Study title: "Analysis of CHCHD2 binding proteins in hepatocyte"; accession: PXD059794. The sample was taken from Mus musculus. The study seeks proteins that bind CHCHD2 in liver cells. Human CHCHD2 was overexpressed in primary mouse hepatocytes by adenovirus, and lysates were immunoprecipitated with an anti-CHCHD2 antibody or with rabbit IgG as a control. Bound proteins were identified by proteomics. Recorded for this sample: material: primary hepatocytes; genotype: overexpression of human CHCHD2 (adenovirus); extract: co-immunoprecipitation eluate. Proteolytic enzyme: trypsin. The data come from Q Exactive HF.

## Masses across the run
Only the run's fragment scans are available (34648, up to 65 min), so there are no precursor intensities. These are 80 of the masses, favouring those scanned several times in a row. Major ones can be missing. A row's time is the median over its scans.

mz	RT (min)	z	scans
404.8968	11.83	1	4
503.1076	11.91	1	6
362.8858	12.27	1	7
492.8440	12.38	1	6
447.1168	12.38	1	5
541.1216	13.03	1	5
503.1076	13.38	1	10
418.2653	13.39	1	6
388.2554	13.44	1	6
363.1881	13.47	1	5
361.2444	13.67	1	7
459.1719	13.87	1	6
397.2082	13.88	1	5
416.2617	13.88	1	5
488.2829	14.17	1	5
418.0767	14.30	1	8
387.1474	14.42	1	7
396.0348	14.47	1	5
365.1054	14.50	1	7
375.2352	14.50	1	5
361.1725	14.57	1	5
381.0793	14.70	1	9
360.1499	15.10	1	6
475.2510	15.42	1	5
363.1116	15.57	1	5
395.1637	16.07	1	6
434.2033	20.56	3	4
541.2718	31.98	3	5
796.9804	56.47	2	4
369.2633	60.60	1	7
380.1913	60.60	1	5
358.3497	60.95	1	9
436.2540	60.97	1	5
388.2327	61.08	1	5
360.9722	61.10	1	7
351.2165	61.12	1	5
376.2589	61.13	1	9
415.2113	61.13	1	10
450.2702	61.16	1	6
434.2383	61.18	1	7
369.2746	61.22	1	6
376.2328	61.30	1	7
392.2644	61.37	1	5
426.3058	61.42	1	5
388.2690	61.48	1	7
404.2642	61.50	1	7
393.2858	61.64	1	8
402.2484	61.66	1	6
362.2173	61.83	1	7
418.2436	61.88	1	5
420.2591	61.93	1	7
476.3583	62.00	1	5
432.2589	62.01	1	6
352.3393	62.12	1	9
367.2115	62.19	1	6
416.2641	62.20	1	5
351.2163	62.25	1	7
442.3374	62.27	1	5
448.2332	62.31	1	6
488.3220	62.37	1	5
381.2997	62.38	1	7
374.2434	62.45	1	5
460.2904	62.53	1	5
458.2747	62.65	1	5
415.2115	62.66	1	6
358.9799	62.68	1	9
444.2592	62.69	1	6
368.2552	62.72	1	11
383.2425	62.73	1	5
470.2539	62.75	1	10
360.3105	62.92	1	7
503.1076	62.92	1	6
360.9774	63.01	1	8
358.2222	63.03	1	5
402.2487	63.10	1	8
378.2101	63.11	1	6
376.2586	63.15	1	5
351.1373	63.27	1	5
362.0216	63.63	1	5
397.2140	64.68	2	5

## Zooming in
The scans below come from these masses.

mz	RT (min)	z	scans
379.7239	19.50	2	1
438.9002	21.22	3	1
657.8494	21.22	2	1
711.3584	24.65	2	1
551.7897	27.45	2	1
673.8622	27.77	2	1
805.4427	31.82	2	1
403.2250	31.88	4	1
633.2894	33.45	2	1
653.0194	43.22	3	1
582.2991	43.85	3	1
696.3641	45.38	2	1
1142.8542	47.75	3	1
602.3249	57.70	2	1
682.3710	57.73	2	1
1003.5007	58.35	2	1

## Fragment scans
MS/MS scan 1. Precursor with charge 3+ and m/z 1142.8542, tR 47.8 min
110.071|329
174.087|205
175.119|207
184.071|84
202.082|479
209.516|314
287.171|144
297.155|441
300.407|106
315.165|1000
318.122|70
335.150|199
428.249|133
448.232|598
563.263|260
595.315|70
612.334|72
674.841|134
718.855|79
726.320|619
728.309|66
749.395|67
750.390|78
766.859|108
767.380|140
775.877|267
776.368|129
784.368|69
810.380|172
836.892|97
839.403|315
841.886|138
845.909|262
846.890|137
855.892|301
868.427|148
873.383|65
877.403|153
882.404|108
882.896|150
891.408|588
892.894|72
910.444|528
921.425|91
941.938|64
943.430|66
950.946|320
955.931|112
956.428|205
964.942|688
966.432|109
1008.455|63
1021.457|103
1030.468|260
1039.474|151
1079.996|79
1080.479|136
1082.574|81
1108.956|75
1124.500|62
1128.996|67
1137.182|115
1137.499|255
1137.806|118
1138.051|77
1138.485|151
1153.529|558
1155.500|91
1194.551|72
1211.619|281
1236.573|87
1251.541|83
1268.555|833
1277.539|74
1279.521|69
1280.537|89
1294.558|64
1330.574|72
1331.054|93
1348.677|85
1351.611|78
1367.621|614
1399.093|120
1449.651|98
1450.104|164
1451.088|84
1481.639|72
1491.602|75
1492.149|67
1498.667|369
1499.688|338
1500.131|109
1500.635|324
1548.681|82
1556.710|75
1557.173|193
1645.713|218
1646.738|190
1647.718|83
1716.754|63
Match: unidentified

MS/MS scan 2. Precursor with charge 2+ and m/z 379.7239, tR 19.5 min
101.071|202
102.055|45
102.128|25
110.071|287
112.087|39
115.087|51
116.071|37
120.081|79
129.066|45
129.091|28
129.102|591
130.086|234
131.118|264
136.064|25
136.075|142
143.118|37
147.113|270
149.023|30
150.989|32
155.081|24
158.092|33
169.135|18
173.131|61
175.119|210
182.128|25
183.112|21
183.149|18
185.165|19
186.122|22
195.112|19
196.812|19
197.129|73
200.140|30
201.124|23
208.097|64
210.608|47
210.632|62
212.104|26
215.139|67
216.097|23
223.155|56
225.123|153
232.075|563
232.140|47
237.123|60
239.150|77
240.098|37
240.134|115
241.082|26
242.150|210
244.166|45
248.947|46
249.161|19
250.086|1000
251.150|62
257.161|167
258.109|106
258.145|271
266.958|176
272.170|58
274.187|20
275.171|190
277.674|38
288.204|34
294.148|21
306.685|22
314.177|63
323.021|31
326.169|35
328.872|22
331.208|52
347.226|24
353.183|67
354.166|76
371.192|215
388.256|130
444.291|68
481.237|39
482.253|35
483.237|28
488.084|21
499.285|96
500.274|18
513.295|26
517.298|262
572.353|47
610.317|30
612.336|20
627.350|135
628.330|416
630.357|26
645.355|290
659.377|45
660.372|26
Match: VAAELQK
ID confidence: fairly confident, 90%
Marked peaks: 129.102 -> y1-H2O+ | 258.145 -> y2-NH3+ | 147.113 -> y1+ | 517.298 -> y4+ | 130.086 -> y1-NH3+ | 371.192 -> b4+ | 242.150 -> b3+ | 101.071 -> imm(Q) | 275.171 -> y2+ | 257.161 -> y2-H2O+ | 388.256 -> y3+ | 499.285 -> y4-H2O+ | 353.183 -> b4-H2O+ | 102.055 -> imm(E) | 659.377 -> y6+ | 143.118 -> a2+ | 612.336 -> b6+ | 500.274 -> y4-NH3+

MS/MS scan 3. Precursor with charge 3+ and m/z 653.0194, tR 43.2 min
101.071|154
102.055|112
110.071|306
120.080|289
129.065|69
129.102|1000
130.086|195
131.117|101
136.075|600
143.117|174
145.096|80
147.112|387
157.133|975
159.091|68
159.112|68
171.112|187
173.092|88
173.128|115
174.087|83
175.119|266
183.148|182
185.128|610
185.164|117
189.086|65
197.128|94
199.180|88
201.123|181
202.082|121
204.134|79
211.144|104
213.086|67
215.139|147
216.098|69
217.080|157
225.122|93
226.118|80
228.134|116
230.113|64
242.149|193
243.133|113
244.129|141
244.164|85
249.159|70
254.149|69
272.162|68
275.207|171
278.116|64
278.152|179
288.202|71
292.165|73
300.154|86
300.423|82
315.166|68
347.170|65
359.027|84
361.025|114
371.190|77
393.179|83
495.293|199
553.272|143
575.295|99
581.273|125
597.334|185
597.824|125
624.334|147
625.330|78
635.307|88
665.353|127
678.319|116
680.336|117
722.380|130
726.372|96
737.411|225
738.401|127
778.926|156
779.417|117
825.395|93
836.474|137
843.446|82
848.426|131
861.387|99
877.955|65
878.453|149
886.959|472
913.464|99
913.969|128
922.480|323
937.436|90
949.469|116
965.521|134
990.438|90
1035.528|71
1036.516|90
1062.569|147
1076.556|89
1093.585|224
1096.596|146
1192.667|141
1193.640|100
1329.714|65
Match: LASELNHVQEVLEGYKK
ID confidence: confident, 99%
Marked peaks: 129.102 -> y1-H2O+ | 157.133 -> a2+ | 185.128 -> b2+ | 136.075 -> imm(Y) | 886.959 -> y15++ | 147.112 -> y1+ | 922.480 -> y16++ | 110.071 -> imm(H) | 737.411 -> y6+ | 1093.585 -> y9+ | 495.293 -> y4+ | 130.086 -> y1-NH3+ | 275.207 -> y2+ | 217.080 -> internal-SE | 778.926 -> y13++ | 101.071 -> imm(Q) | 878.453 -> y15-NH3++ | 215.139 -> internal-EL-CO | 624.334 -> y5+ | 1192.667 -> y10+ | 836.474 -> y7+ | 965.521 -> y8+ | 722.380 -> y12++ | 913.969 -> y16-NH3++ | 665.353 -> y11++ | 228.134 -> internal-LN | 243.133 -> internal-EL | 102.055 -> imm(E) | 913.464 -> y16-H2O++ | 225.122 -> internal-EL-H2O | 1076.556 -> y9-NH3+ | 300.154 -> internal-LEG | 244.164 -> a3+ | 843.446 -> y14++ | 292.165 -> internal-YK | 254.149 -> b3-H2O+ | 272.162 -> b3+ | 1329.714 -> y11+ | 877.955 -> y15-H2O++ | 189.086 -> internal-SE-CO

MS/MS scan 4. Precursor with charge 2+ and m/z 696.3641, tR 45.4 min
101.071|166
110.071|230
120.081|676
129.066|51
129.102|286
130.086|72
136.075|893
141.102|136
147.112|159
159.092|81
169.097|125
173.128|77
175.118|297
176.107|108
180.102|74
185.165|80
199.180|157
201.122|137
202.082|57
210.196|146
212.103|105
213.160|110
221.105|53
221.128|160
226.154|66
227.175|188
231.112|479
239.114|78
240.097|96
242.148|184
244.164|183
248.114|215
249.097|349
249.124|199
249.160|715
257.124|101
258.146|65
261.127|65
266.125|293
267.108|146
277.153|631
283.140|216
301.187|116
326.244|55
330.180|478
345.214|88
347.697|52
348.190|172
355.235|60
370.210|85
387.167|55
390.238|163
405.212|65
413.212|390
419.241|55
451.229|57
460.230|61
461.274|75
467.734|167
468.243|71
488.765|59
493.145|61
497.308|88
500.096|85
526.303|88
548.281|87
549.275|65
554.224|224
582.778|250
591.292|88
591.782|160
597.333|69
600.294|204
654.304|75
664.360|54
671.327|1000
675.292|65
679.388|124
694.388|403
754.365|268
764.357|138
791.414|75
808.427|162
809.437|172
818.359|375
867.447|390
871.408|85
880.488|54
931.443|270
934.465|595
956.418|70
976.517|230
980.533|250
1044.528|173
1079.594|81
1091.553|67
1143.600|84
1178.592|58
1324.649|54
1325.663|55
Match: FTVLLM(ox)PNGPMR
ID confidence: confident, 99%
Marked peaks: 671.327 -> y6+ | 120.081 -> imm(F) | 231.112 -> b2-H2O+ | 330.180 -> b3-H2O+ | 867.447 -> y8-CH4SO+ | 818.359 -> y7+ | 175.118 -> y1+ | 931.443 -> y8+ | 754.365 -> y7-CH4SO+ | 980.533 -> y9-CH4SO+ | 249.124 -> b2+ | 1044.528 -> y9+ | 348.190 -> b3+ | 221.128 -> a2+ | 1143.600 -> y10+ | 1079.594 -> y10-CH4SO+ | 654.304 -> y6-NH3+ | 461.274 -> b4+ | 460.230 -> y4+ | 326.244 -> internal-VLL | 664.360 -> precursor-CH4SO++

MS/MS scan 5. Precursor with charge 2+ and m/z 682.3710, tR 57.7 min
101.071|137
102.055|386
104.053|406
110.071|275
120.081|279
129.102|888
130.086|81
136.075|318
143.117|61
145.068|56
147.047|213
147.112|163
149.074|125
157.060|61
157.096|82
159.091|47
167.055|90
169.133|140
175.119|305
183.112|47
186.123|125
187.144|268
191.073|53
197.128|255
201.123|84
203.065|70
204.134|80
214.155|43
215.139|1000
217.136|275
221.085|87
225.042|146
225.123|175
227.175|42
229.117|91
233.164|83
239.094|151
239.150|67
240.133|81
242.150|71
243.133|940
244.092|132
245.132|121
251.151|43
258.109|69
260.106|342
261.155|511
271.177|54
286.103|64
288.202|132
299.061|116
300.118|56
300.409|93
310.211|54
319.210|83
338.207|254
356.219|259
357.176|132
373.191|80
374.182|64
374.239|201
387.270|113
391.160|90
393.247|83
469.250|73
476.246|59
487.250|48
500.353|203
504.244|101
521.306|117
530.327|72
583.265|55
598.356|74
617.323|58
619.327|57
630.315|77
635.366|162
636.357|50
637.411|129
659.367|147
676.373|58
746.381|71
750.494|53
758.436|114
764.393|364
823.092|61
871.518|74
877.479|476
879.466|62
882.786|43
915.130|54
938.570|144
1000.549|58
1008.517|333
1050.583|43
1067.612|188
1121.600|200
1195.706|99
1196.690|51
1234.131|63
Match: ELLMLENFIGGK
ID confidence: confident, 99%
Marked peaks: 215.139 -> a2+ | 243.133 -> b2+ | 129.102 -> y1-H2O+ | 261.155 -> y3+ | 877.479 -> y8+ | 104.053 -> imm(M) | 102.055 -> a1+ | 764.393 -> y7+ | 1008.517 -> y9+ | 120.081 -> imm(F) | 217.136 -> internal-LM-CO | 356.219 -> b3+ | 338.207 -> b3-H2O+ | 374.239 -> y4+ | 1121.600 -> y10+ | 225.123 -> b2-H2O+ | 147.112 -> y1+ | 244.092 -> internal-EN | 186.123 -> y2-H2O+ | 245.132 -> internal-LM | 521.306 -> y5+ | 504.244 -> internal-LENF | 391.160 -> internal-ENF | 130.086 -> y1-NH3+ | 204.134 -> y2+ | 469.250 -> b4-H2O+ | 746.381 -> y7-H2O+ | 227.175 -> internal-LL
Probably mixed in: ADAVQDSEMVELVELEIR [z=3] - 175.119 -> y1+ | 258.109 -> b3+ | 288.202 -> y2+ | 357.176 -> b4+ | 530.327 -> y4+ | 659.367 -> y5+ | 758.436 -> y6+ | 871.518 -> y7+

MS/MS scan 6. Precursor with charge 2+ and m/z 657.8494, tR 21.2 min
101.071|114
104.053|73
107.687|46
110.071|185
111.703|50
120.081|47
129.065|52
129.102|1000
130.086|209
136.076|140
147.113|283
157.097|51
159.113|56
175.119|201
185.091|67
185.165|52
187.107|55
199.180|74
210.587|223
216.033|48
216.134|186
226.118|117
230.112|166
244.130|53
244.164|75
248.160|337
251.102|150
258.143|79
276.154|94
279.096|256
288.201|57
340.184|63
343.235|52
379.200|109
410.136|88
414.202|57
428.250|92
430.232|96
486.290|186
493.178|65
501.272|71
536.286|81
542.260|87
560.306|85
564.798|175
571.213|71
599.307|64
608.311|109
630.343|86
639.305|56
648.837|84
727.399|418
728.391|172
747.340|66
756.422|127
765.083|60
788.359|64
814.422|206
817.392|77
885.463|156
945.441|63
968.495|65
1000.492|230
Match: VSKDASPGSPLEK
ID confidence: confident, 99%
Marked peaks: 129.102 -> y1-H2O+ | 727.399 -> y7+ | 147.113 -> y1+ | 1000.492 -> y10+ | 130.086 -> y1-NH3+ | 814.422 -> y8+ | 486.290 -> y4+ | 564.798 -> y11++ | 885.463 -> y9+ | 608.311 -> y12++ | 430.232 -> b4+ | 276.154 -> y2+ | 630.343 -> y6+ | 648.837 -> precursor-H2O++ | 258.143 -> y2-H2O+ | 501.272 -> b5+ | 599.307 -> y12-H2O++ | 340.184 -> internal-PLE | 159.113 -> a2+ | 187.107 -> b2+

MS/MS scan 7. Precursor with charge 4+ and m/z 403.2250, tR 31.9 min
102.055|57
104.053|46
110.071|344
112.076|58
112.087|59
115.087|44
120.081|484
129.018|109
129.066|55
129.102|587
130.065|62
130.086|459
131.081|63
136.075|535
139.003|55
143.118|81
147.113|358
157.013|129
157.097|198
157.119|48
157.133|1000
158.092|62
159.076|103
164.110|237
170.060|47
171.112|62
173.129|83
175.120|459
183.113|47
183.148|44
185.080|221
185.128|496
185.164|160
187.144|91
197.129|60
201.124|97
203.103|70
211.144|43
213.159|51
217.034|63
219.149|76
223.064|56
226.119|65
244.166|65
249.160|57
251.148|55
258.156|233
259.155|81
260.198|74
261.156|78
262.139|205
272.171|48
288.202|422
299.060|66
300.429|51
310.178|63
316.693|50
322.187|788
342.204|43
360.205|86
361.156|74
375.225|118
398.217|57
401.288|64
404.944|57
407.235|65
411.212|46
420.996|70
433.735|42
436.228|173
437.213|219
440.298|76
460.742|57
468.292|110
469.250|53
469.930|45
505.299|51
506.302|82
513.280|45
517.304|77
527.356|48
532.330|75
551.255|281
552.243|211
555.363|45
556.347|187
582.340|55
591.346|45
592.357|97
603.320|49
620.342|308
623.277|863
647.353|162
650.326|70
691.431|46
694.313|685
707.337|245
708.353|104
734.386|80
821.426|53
Match: TTPTDKHIEVLIDK
ID confidence: fairly confident, 90%
Marked peaks: 129.102 -> y1-H2O+ | 130.086 -> y1-NH3+ | 147.113 -> y1+ | 110.071 -> imm(H) | 262.139 -> y2+ | 647.353 -> y11-NH3++ | 375.225 -> y3+ | 203.103 -> b2+ | 102.055 -> imm(E) | 469.930 -> y12+++
Probably mixed in: LAADDFR [z=2] - 175.120 -> y1+ | 185.128 -> b2+ | 322.187 -> y2+ | 437.213 -> y3+ | 552.243 -> y4+ | 623.277 -> y5+ | 694.313 -> y6+

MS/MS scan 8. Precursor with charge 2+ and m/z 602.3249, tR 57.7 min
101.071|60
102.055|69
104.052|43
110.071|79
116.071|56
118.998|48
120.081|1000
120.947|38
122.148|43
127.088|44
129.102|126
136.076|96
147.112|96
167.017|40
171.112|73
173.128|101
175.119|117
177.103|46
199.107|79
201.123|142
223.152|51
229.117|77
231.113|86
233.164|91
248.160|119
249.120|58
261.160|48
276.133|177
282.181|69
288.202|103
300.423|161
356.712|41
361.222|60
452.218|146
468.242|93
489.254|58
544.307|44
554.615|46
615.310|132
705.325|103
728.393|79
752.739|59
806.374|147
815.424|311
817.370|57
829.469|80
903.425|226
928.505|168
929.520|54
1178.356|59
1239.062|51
Match: AGFLSLFGYTK
ID confidence: confident, 99%
Marked peaks: 120.081 -> imm(F) | 815.424 -> y7+ | 276.133 -> b3+ | 928.505 -> y8+ | 201.123 -> internal-LS | 615.310 -> y5+ | 129.102 -> y1-H2O+ | 248.160 -> y2+ | 173.128 -> internal-LS-CO | 136.076 -> imm(Y) | 147.112 -> y1+ | 468.242 -> y4+ | 233.164 -> internal-FL-CO | 728.393 -> y6+ | 101.071 -> a2+ | 261.160 -> internal-FL

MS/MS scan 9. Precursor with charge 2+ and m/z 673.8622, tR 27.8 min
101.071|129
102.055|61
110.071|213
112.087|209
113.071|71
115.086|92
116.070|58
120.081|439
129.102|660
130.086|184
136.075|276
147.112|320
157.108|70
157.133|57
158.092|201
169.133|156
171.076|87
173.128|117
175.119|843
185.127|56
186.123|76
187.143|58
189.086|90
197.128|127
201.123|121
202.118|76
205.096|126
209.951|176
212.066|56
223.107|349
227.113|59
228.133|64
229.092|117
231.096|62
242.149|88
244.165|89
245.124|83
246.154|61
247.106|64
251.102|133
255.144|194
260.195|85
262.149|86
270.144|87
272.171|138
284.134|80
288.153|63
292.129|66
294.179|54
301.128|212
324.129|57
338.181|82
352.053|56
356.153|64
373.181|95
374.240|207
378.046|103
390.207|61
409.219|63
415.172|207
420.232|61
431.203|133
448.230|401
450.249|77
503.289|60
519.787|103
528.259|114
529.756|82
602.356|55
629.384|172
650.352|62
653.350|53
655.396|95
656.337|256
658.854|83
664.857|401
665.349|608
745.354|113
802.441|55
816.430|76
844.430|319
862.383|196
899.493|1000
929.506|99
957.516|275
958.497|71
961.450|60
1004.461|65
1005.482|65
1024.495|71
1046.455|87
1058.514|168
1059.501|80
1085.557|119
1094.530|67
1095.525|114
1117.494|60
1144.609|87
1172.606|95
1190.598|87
Match: FGSRPEAVIQSR
ID confidence: confident, 99%
Marked peaks: 899.493 -> y8+ | 175.119 -> y1+ | 665.349 -> precursor-NH3++ | 120.081 -> imm(F) | 448.230 -> b4+ | 664.857 -> precursor-H2O++ | 844.430 -> b8+ | 957.516 -> b9+ | 112.087 -> imm(R-NH3) | 158.092 -> y1-NH3+ | 431.203 -> b4-NH3+ | 101.071 -> imm(Q) | 205.096 -> b2+ | 1085.557 -> b10+ | 528.259 -> b5-NH3+ | 745.354 -> b7+ | 519.787 -> y9-NH3++ | 373.181 -> b7++ | 1172.606 -> b11+ | 655.396 -> y6-H2O+ | 242.149 -> internal-IQ | 1144.609 -> a11+ | 262.149 -> y2+ | 245.124 -> y2-NH3+ | 450.249 -> y8++ | 816.430 -> a8+ | 157.108 -> y1-H2O+ | 292.129 -> b3+ | 102.055 -> imm(E) | 390.207 -> y3+ | 420.232 -> a4+ | 503.289 -> y4+ | 802.441 -> y7+ | 602.356 -> y5+

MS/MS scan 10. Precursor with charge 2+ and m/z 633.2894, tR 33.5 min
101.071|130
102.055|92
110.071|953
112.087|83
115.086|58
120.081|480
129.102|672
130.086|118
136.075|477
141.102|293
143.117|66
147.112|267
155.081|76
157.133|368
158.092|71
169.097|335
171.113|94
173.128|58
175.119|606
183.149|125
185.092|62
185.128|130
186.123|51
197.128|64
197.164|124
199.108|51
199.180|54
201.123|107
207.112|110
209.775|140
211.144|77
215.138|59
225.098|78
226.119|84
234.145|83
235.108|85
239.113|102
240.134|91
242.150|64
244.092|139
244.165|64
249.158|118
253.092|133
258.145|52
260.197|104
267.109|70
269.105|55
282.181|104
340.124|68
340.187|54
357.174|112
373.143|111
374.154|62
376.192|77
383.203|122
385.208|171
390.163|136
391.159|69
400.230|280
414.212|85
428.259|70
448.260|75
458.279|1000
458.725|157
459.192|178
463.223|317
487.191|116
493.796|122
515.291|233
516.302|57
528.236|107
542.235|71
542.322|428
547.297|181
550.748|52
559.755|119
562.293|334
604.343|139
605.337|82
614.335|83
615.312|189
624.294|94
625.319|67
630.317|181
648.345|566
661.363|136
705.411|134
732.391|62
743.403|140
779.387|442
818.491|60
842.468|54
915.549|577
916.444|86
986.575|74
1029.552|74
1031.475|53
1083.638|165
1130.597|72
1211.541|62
Match: FSDHMTFPQR
ID confidence: confident, 99%
Marked peaks: 110.071 -> imm(H) | 175.119 -> y1+ | 648.345 -> y5+ | 120.081 -> imm(F) | 779.387 -> y6+ | 400.230 -> y3+ | 547.297 -> y4+ | 458.725 -> y7++ | 101.071 -> imm(Q) | 383.203 -> y3-NH3+ | 559.755 -> y9++ | 487.191 -> b4+ | 207.112 -> a2+ | 916.444 -> y7+ | 235.108 -> b2+ | 112.087 -> imm(R-NH3) | 158.092 -> y1-NH3+ | 340.124 -> internal-SDH | 1031.475 -> y8+ | 550.748 -> y9-H2O++

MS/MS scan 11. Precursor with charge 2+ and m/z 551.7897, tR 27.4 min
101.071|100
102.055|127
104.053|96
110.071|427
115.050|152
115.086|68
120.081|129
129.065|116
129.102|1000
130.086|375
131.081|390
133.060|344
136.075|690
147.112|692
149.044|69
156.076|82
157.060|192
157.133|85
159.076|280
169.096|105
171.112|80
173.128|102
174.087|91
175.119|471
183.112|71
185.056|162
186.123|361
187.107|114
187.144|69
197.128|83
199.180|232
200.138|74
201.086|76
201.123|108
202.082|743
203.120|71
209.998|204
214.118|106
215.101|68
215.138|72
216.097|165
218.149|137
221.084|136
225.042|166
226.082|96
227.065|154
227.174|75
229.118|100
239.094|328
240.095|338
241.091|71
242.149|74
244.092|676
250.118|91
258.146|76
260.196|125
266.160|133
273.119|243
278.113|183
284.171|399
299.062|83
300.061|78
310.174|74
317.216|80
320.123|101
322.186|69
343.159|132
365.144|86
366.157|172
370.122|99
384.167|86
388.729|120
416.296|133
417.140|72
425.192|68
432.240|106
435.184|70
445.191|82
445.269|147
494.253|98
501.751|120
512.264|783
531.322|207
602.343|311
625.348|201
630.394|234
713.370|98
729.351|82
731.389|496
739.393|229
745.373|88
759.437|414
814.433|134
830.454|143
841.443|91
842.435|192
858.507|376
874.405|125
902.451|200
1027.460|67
Match: SANVEAVDVAK
ID confidence: confident, 99%
Marked peaks: 129.102 -> y1-H2O+ | 147.112 -> y1+ | 731.389 -> y7+ | 131.081 -> a2+ | 130.086 -> y1-NH3+ | 602.343 -> y6+ | 159.076 -> b2+ | 273.119 -> b3+ | 531.322 -> y5+ | 830.454 -> y8+ | 218.149 -> y2+ | 266.160 -> y5++ | 102.055 -> imm(E) | 201.123 -> y2-NH3+ | 432.240 -> y4+ | 713.370 -> y7-H2O+ | 317.216 -> y3+ | 200.138 -> y2-H2O+

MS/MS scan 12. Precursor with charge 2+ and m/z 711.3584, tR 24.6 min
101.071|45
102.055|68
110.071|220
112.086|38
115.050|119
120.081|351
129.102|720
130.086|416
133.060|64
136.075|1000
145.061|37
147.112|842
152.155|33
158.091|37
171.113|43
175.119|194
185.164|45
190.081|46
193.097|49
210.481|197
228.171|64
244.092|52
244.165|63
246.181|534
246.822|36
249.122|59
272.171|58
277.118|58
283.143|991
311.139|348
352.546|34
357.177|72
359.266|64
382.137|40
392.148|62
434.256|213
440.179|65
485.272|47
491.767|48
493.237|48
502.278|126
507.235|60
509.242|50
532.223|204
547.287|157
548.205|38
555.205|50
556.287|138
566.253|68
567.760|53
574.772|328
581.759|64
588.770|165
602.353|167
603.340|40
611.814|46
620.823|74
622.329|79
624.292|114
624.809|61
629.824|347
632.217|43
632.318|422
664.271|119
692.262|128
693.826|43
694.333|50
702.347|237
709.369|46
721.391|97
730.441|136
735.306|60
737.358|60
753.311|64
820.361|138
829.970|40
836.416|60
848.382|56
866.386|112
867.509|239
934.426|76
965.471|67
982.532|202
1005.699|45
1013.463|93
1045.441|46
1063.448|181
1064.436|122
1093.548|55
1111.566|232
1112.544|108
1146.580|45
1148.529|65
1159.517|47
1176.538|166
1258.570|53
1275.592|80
Match: YFEDHKNEIVK
ID confidence: confident, 99%
Marked peaks: 136.075 -> imm(Y) | 283.143 -> a2+ | 147.112 -> y1+ | 129.102 -> y1-H2O+ | 246.181 -> y2+ | 130.086 -> y1-NH3+ | 120.081 -> imm(F) | 311.139 -> b2+ | 629.824 -> y10++ | 867.509 -> y7+ | 702.347 -> precursor-H2O++ | 1111.566 -> y9+ | 110.071 -> imm(H) | 434.256 -> y7++ | 532.223 -> b8++ | 982.532 -> y8+ | 1063.448 -> b8+ | 602.353 -> y5+ | 1176.538 -> b9+ | 588.770 -> b9++ | 547.287 -> y9-H2O++ | 556.287 -> y9++ | 820.361 -> b6+ | 730.441 -> y6+ | 692.262 -> b5+ | 664.271 -> a5+ | 1275.592 -> b10+ | 620.823 -> y10-H2O++ | 357.177 -> internal-NEI | 102.055 -> imm(E) | 1148.529 -> a9+ | 440.179 -> b3+ | 359.266 -> y3+ | 228.171 -> y2-H2O+ | 249.122 -> internal-FE-CO | 277.118 -> internal-FE | 1093.548 -> y9-H2O+ | 1258.570 -> b10-NH3+ | 244.092 -> internal-NE | 555.205 -> b4+ | 509.242 -> internal-HKNE | 491.767 -> y8++ | 1159.517 -> b9-NH3+ | 485.272 -> internal-KNEI | 1045.441 -> b8-H2O+ | 382.137 -> internal-EDH

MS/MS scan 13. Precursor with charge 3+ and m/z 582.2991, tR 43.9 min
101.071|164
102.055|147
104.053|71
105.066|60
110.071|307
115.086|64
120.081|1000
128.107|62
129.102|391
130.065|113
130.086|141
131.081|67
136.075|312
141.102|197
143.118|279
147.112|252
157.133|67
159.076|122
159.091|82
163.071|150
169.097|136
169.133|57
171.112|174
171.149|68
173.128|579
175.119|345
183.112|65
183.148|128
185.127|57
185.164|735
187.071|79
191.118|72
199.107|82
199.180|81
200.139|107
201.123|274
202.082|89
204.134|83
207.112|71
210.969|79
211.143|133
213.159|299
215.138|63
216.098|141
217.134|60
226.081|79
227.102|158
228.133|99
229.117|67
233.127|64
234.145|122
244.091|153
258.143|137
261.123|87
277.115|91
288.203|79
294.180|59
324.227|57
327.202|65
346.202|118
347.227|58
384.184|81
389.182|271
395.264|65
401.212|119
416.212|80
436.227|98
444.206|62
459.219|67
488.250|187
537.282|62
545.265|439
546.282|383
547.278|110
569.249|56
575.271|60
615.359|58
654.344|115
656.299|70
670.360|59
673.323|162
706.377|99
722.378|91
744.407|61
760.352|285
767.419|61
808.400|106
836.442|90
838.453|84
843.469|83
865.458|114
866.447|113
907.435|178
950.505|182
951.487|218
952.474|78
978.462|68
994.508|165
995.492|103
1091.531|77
Match: VTNEPILAFSQGSPER
ID confidence: confident, 99%
Marked peaks: 120.081 -> imm(F) | 173.128 -> a2+ | 545.265 -> y5+ | 546.282 -> y10++ | 175.119 -> y1+ | 760.352 -> y7+ | 201.123 -> b2+ | 488.250 -> y4+ | 907.435 -> y8+ | 101.071 -> imm(Q) | 673.323 -> y6+ | 102.055 -> imm(E) | 401.212 -> y3+ | 654.344 -> b6+ | 838.453 -> b8+ | 384.184 -> y3-NH3+ | 416.212 -> a4+ | 1091.531 -> y10+ | 656.299 -> y6-NH3+ | 978.462 -> y9+ | 183.112 -> b2-H2O+ | 395.264 -> internal-PILA | 444.206 -> b4+ | 537.282 -> y10-H2O++ | 767.419 -> b7+ | 324.227 -> internal-PIL

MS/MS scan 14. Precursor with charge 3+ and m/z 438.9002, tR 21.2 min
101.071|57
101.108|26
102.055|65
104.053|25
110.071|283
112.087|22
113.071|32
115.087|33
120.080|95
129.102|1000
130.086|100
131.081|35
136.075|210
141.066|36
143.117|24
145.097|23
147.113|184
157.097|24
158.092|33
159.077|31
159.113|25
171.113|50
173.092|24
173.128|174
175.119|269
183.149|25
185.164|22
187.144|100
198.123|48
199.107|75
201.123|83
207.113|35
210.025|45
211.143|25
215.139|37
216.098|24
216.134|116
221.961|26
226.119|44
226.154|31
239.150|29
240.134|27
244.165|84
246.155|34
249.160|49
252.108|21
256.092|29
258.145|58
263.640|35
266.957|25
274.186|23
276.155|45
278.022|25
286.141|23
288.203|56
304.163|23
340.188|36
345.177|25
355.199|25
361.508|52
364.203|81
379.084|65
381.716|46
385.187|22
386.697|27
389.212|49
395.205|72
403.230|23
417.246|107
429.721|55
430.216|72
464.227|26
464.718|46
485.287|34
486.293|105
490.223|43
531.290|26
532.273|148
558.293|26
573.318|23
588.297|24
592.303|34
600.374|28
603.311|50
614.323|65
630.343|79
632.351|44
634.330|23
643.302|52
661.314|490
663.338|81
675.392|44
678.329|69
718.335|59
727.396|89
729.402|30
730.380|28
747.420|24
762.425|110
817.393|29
Same neutral mass as scan 6, at another charge and at about the same time. Shared peaks include scan 6's y1+, y2+, y4+, y6+ and y7+.
Match: VSKDASPGSPLEK
ID confidence: fairly confident, 90%
Marked peaks: 129.102 -> y1-H2O+ | 147.113 -> y1+ | 486.293 -> y4+ | 130.086 -> y1-NH3+ | 727.396 -> y7+ | 364.203 -> y7++ | 630.343 -> y6+ | 102.055 -> imm(E) | 258.145 -> y2-H2O+ | 276.155 -> y2+ | 101.108 -> imm(K) | 355.199 -> y7-H2O++ | 159.113 -> a2+ | 588.297 -> b6+ | 573.318 -> y5+ | 286.141 -> b6-NH3++

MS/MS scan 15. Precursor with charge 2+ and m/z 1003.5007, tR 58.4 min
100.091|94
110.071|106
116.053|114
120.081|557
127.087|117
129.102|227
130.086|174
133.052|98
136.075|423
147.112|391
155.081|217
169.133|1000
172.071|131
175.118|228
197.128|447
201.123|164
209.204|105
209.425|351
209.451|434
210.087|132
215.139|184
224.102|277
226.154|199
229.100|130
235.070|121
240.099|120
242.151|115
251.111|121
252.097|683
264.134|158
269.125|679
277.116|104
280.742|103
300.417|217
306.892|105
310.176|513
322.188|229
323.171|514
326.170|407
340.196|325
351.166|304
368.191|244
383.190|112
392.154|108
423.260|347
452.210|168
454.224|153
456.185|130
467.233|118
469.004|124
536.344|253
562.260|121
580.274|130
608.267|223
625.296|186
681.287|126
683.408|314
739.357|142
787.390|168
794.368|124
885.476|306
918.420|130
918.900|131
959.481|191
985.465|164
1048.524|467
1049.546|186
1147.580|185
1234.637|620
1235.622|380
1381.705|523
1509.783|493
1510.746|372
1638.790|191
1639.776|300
Match: unidentified

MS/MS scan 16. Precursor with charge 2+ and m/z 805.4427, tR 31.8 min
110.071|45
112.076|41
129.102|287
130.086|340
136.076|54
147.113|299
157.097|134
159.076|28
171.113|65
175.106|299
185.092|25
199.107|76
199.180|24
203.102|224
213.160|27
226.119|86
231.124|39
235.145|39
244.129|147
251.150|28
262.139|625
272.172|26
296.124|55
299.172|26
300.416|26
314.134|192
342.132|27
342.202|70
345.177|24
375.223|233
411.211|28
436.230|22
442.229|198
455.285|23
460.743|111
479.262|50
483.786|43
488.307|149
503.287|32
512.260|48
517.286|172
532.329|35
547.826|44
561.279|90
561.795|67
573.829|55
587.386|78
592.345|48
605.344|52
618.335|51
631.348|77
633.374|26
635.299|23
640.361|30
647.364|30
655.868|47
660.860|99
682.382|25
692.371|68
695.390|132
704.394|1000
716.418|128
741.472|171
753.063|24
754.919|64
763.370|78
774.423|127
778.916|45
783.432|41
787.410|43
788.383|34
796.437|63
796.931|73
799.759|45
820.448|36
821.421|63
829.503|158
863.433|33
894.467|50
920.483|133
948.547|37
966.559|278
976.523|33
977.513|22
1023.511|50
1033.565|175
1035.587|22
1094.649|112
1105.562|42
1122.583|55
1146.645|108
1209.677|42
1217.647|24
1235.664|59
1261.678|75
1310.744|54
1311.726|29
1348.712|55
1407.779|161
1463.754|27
The same neutral mass as scan 7, in a different charge state and at about the same time. The peaks in common include that scan's b2+, y1+, y2+ and y3+.
Match: TTPTDKHIEVLIDK
ID confidence: confident, 99%
Marked peaks: 704.394 -> y12++ | 262.139 -> y2+ | 130.086 -> y1-NH3+ | 147.113 -> y1+ | 175.106 -> a2+ | 129.102 -> y1-H2O+ | 966.559 -> y8+ | 375.223 -> y3+ | 203.102 -> b2+ | 442.229 -> internal-PTDK | 314.134 -> internal-PTD | 1407.779 -> y12+ | 829.503 -> y7+ | 488.307 -> y4+ | 244.129 -> y2-H2O+ | 695.390 -> y12-H2O++ | 716.418 -> y6+ | 1094.649 -> y9+ | 763.370 -> b7-H2O+ | 199.107 -> internal-TP | 796.931 -> precursor-NH3++ | 342.202 -> internal-IEV | 692.371 -> internal-PTDKHI | 561.795 -> b10++ | 171.113 -> internal-TP-CO | 754.919 -> y13++ | 796.437 -> precursor-H2O++ | 1235.664 -> b11+ | 296.124 -> internal-PTD-H2O | 1122.583 -> b10+ | 1310.744 -> y11+ | 605.344 -> y10++ | 618.335 -> b11++ | 1023.511 -> b9+ | 479.262 -> internal-HIEV | 894.467 -> b8+ | 512.260 -> b9++ | 655.868 -> y11++ | 110.071 -> imm(H) | 547.826 -> y9++ | 483.786 -> y8++ | 1105.562 -> b10-NH3+ | 1209.677 -> y10+ | 948.547 -> y8-H2O+ | 647.364 -> y11-NH3++ | 251.150 -> internal-HI | 213.160 -> internal-VL | 1463.754 -> b13+ | 185.092 -> b2-H2O+ | 1217.647 -> b11-H2O+ | 345.177 -> internal-TDK | 455.285 -> internal-IEVL

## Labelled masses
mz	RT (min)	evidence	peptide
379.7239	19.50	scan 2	VAAELQK
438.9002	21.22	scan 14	VSKDASPGSPLEK
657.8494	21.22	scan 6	VSKDASPGSPLEK
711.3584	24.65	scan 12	YFEDHKNEIVK
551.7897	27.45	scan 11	SANVEAVDVAK
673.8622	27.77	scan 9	FGSRPEAVIQSR
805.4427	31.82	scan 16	TTPTDKHIEVLIDK
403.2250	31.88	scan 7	TTPTDKHIEVLIDK
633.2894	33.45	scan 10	FSDHMTFPQR
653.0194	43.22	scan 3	LASELNHVQEVLEGYKK
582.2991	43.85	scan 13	VTNEPILAFSQGSPER
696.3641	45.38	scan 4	FTVLLM(ox)PNGPMR
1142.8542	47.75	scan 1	unassigned
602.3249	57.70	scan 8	AGFLSLFGYTK
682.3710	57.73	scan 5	ELLMLENFIGGK
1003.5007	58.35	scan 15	unassigned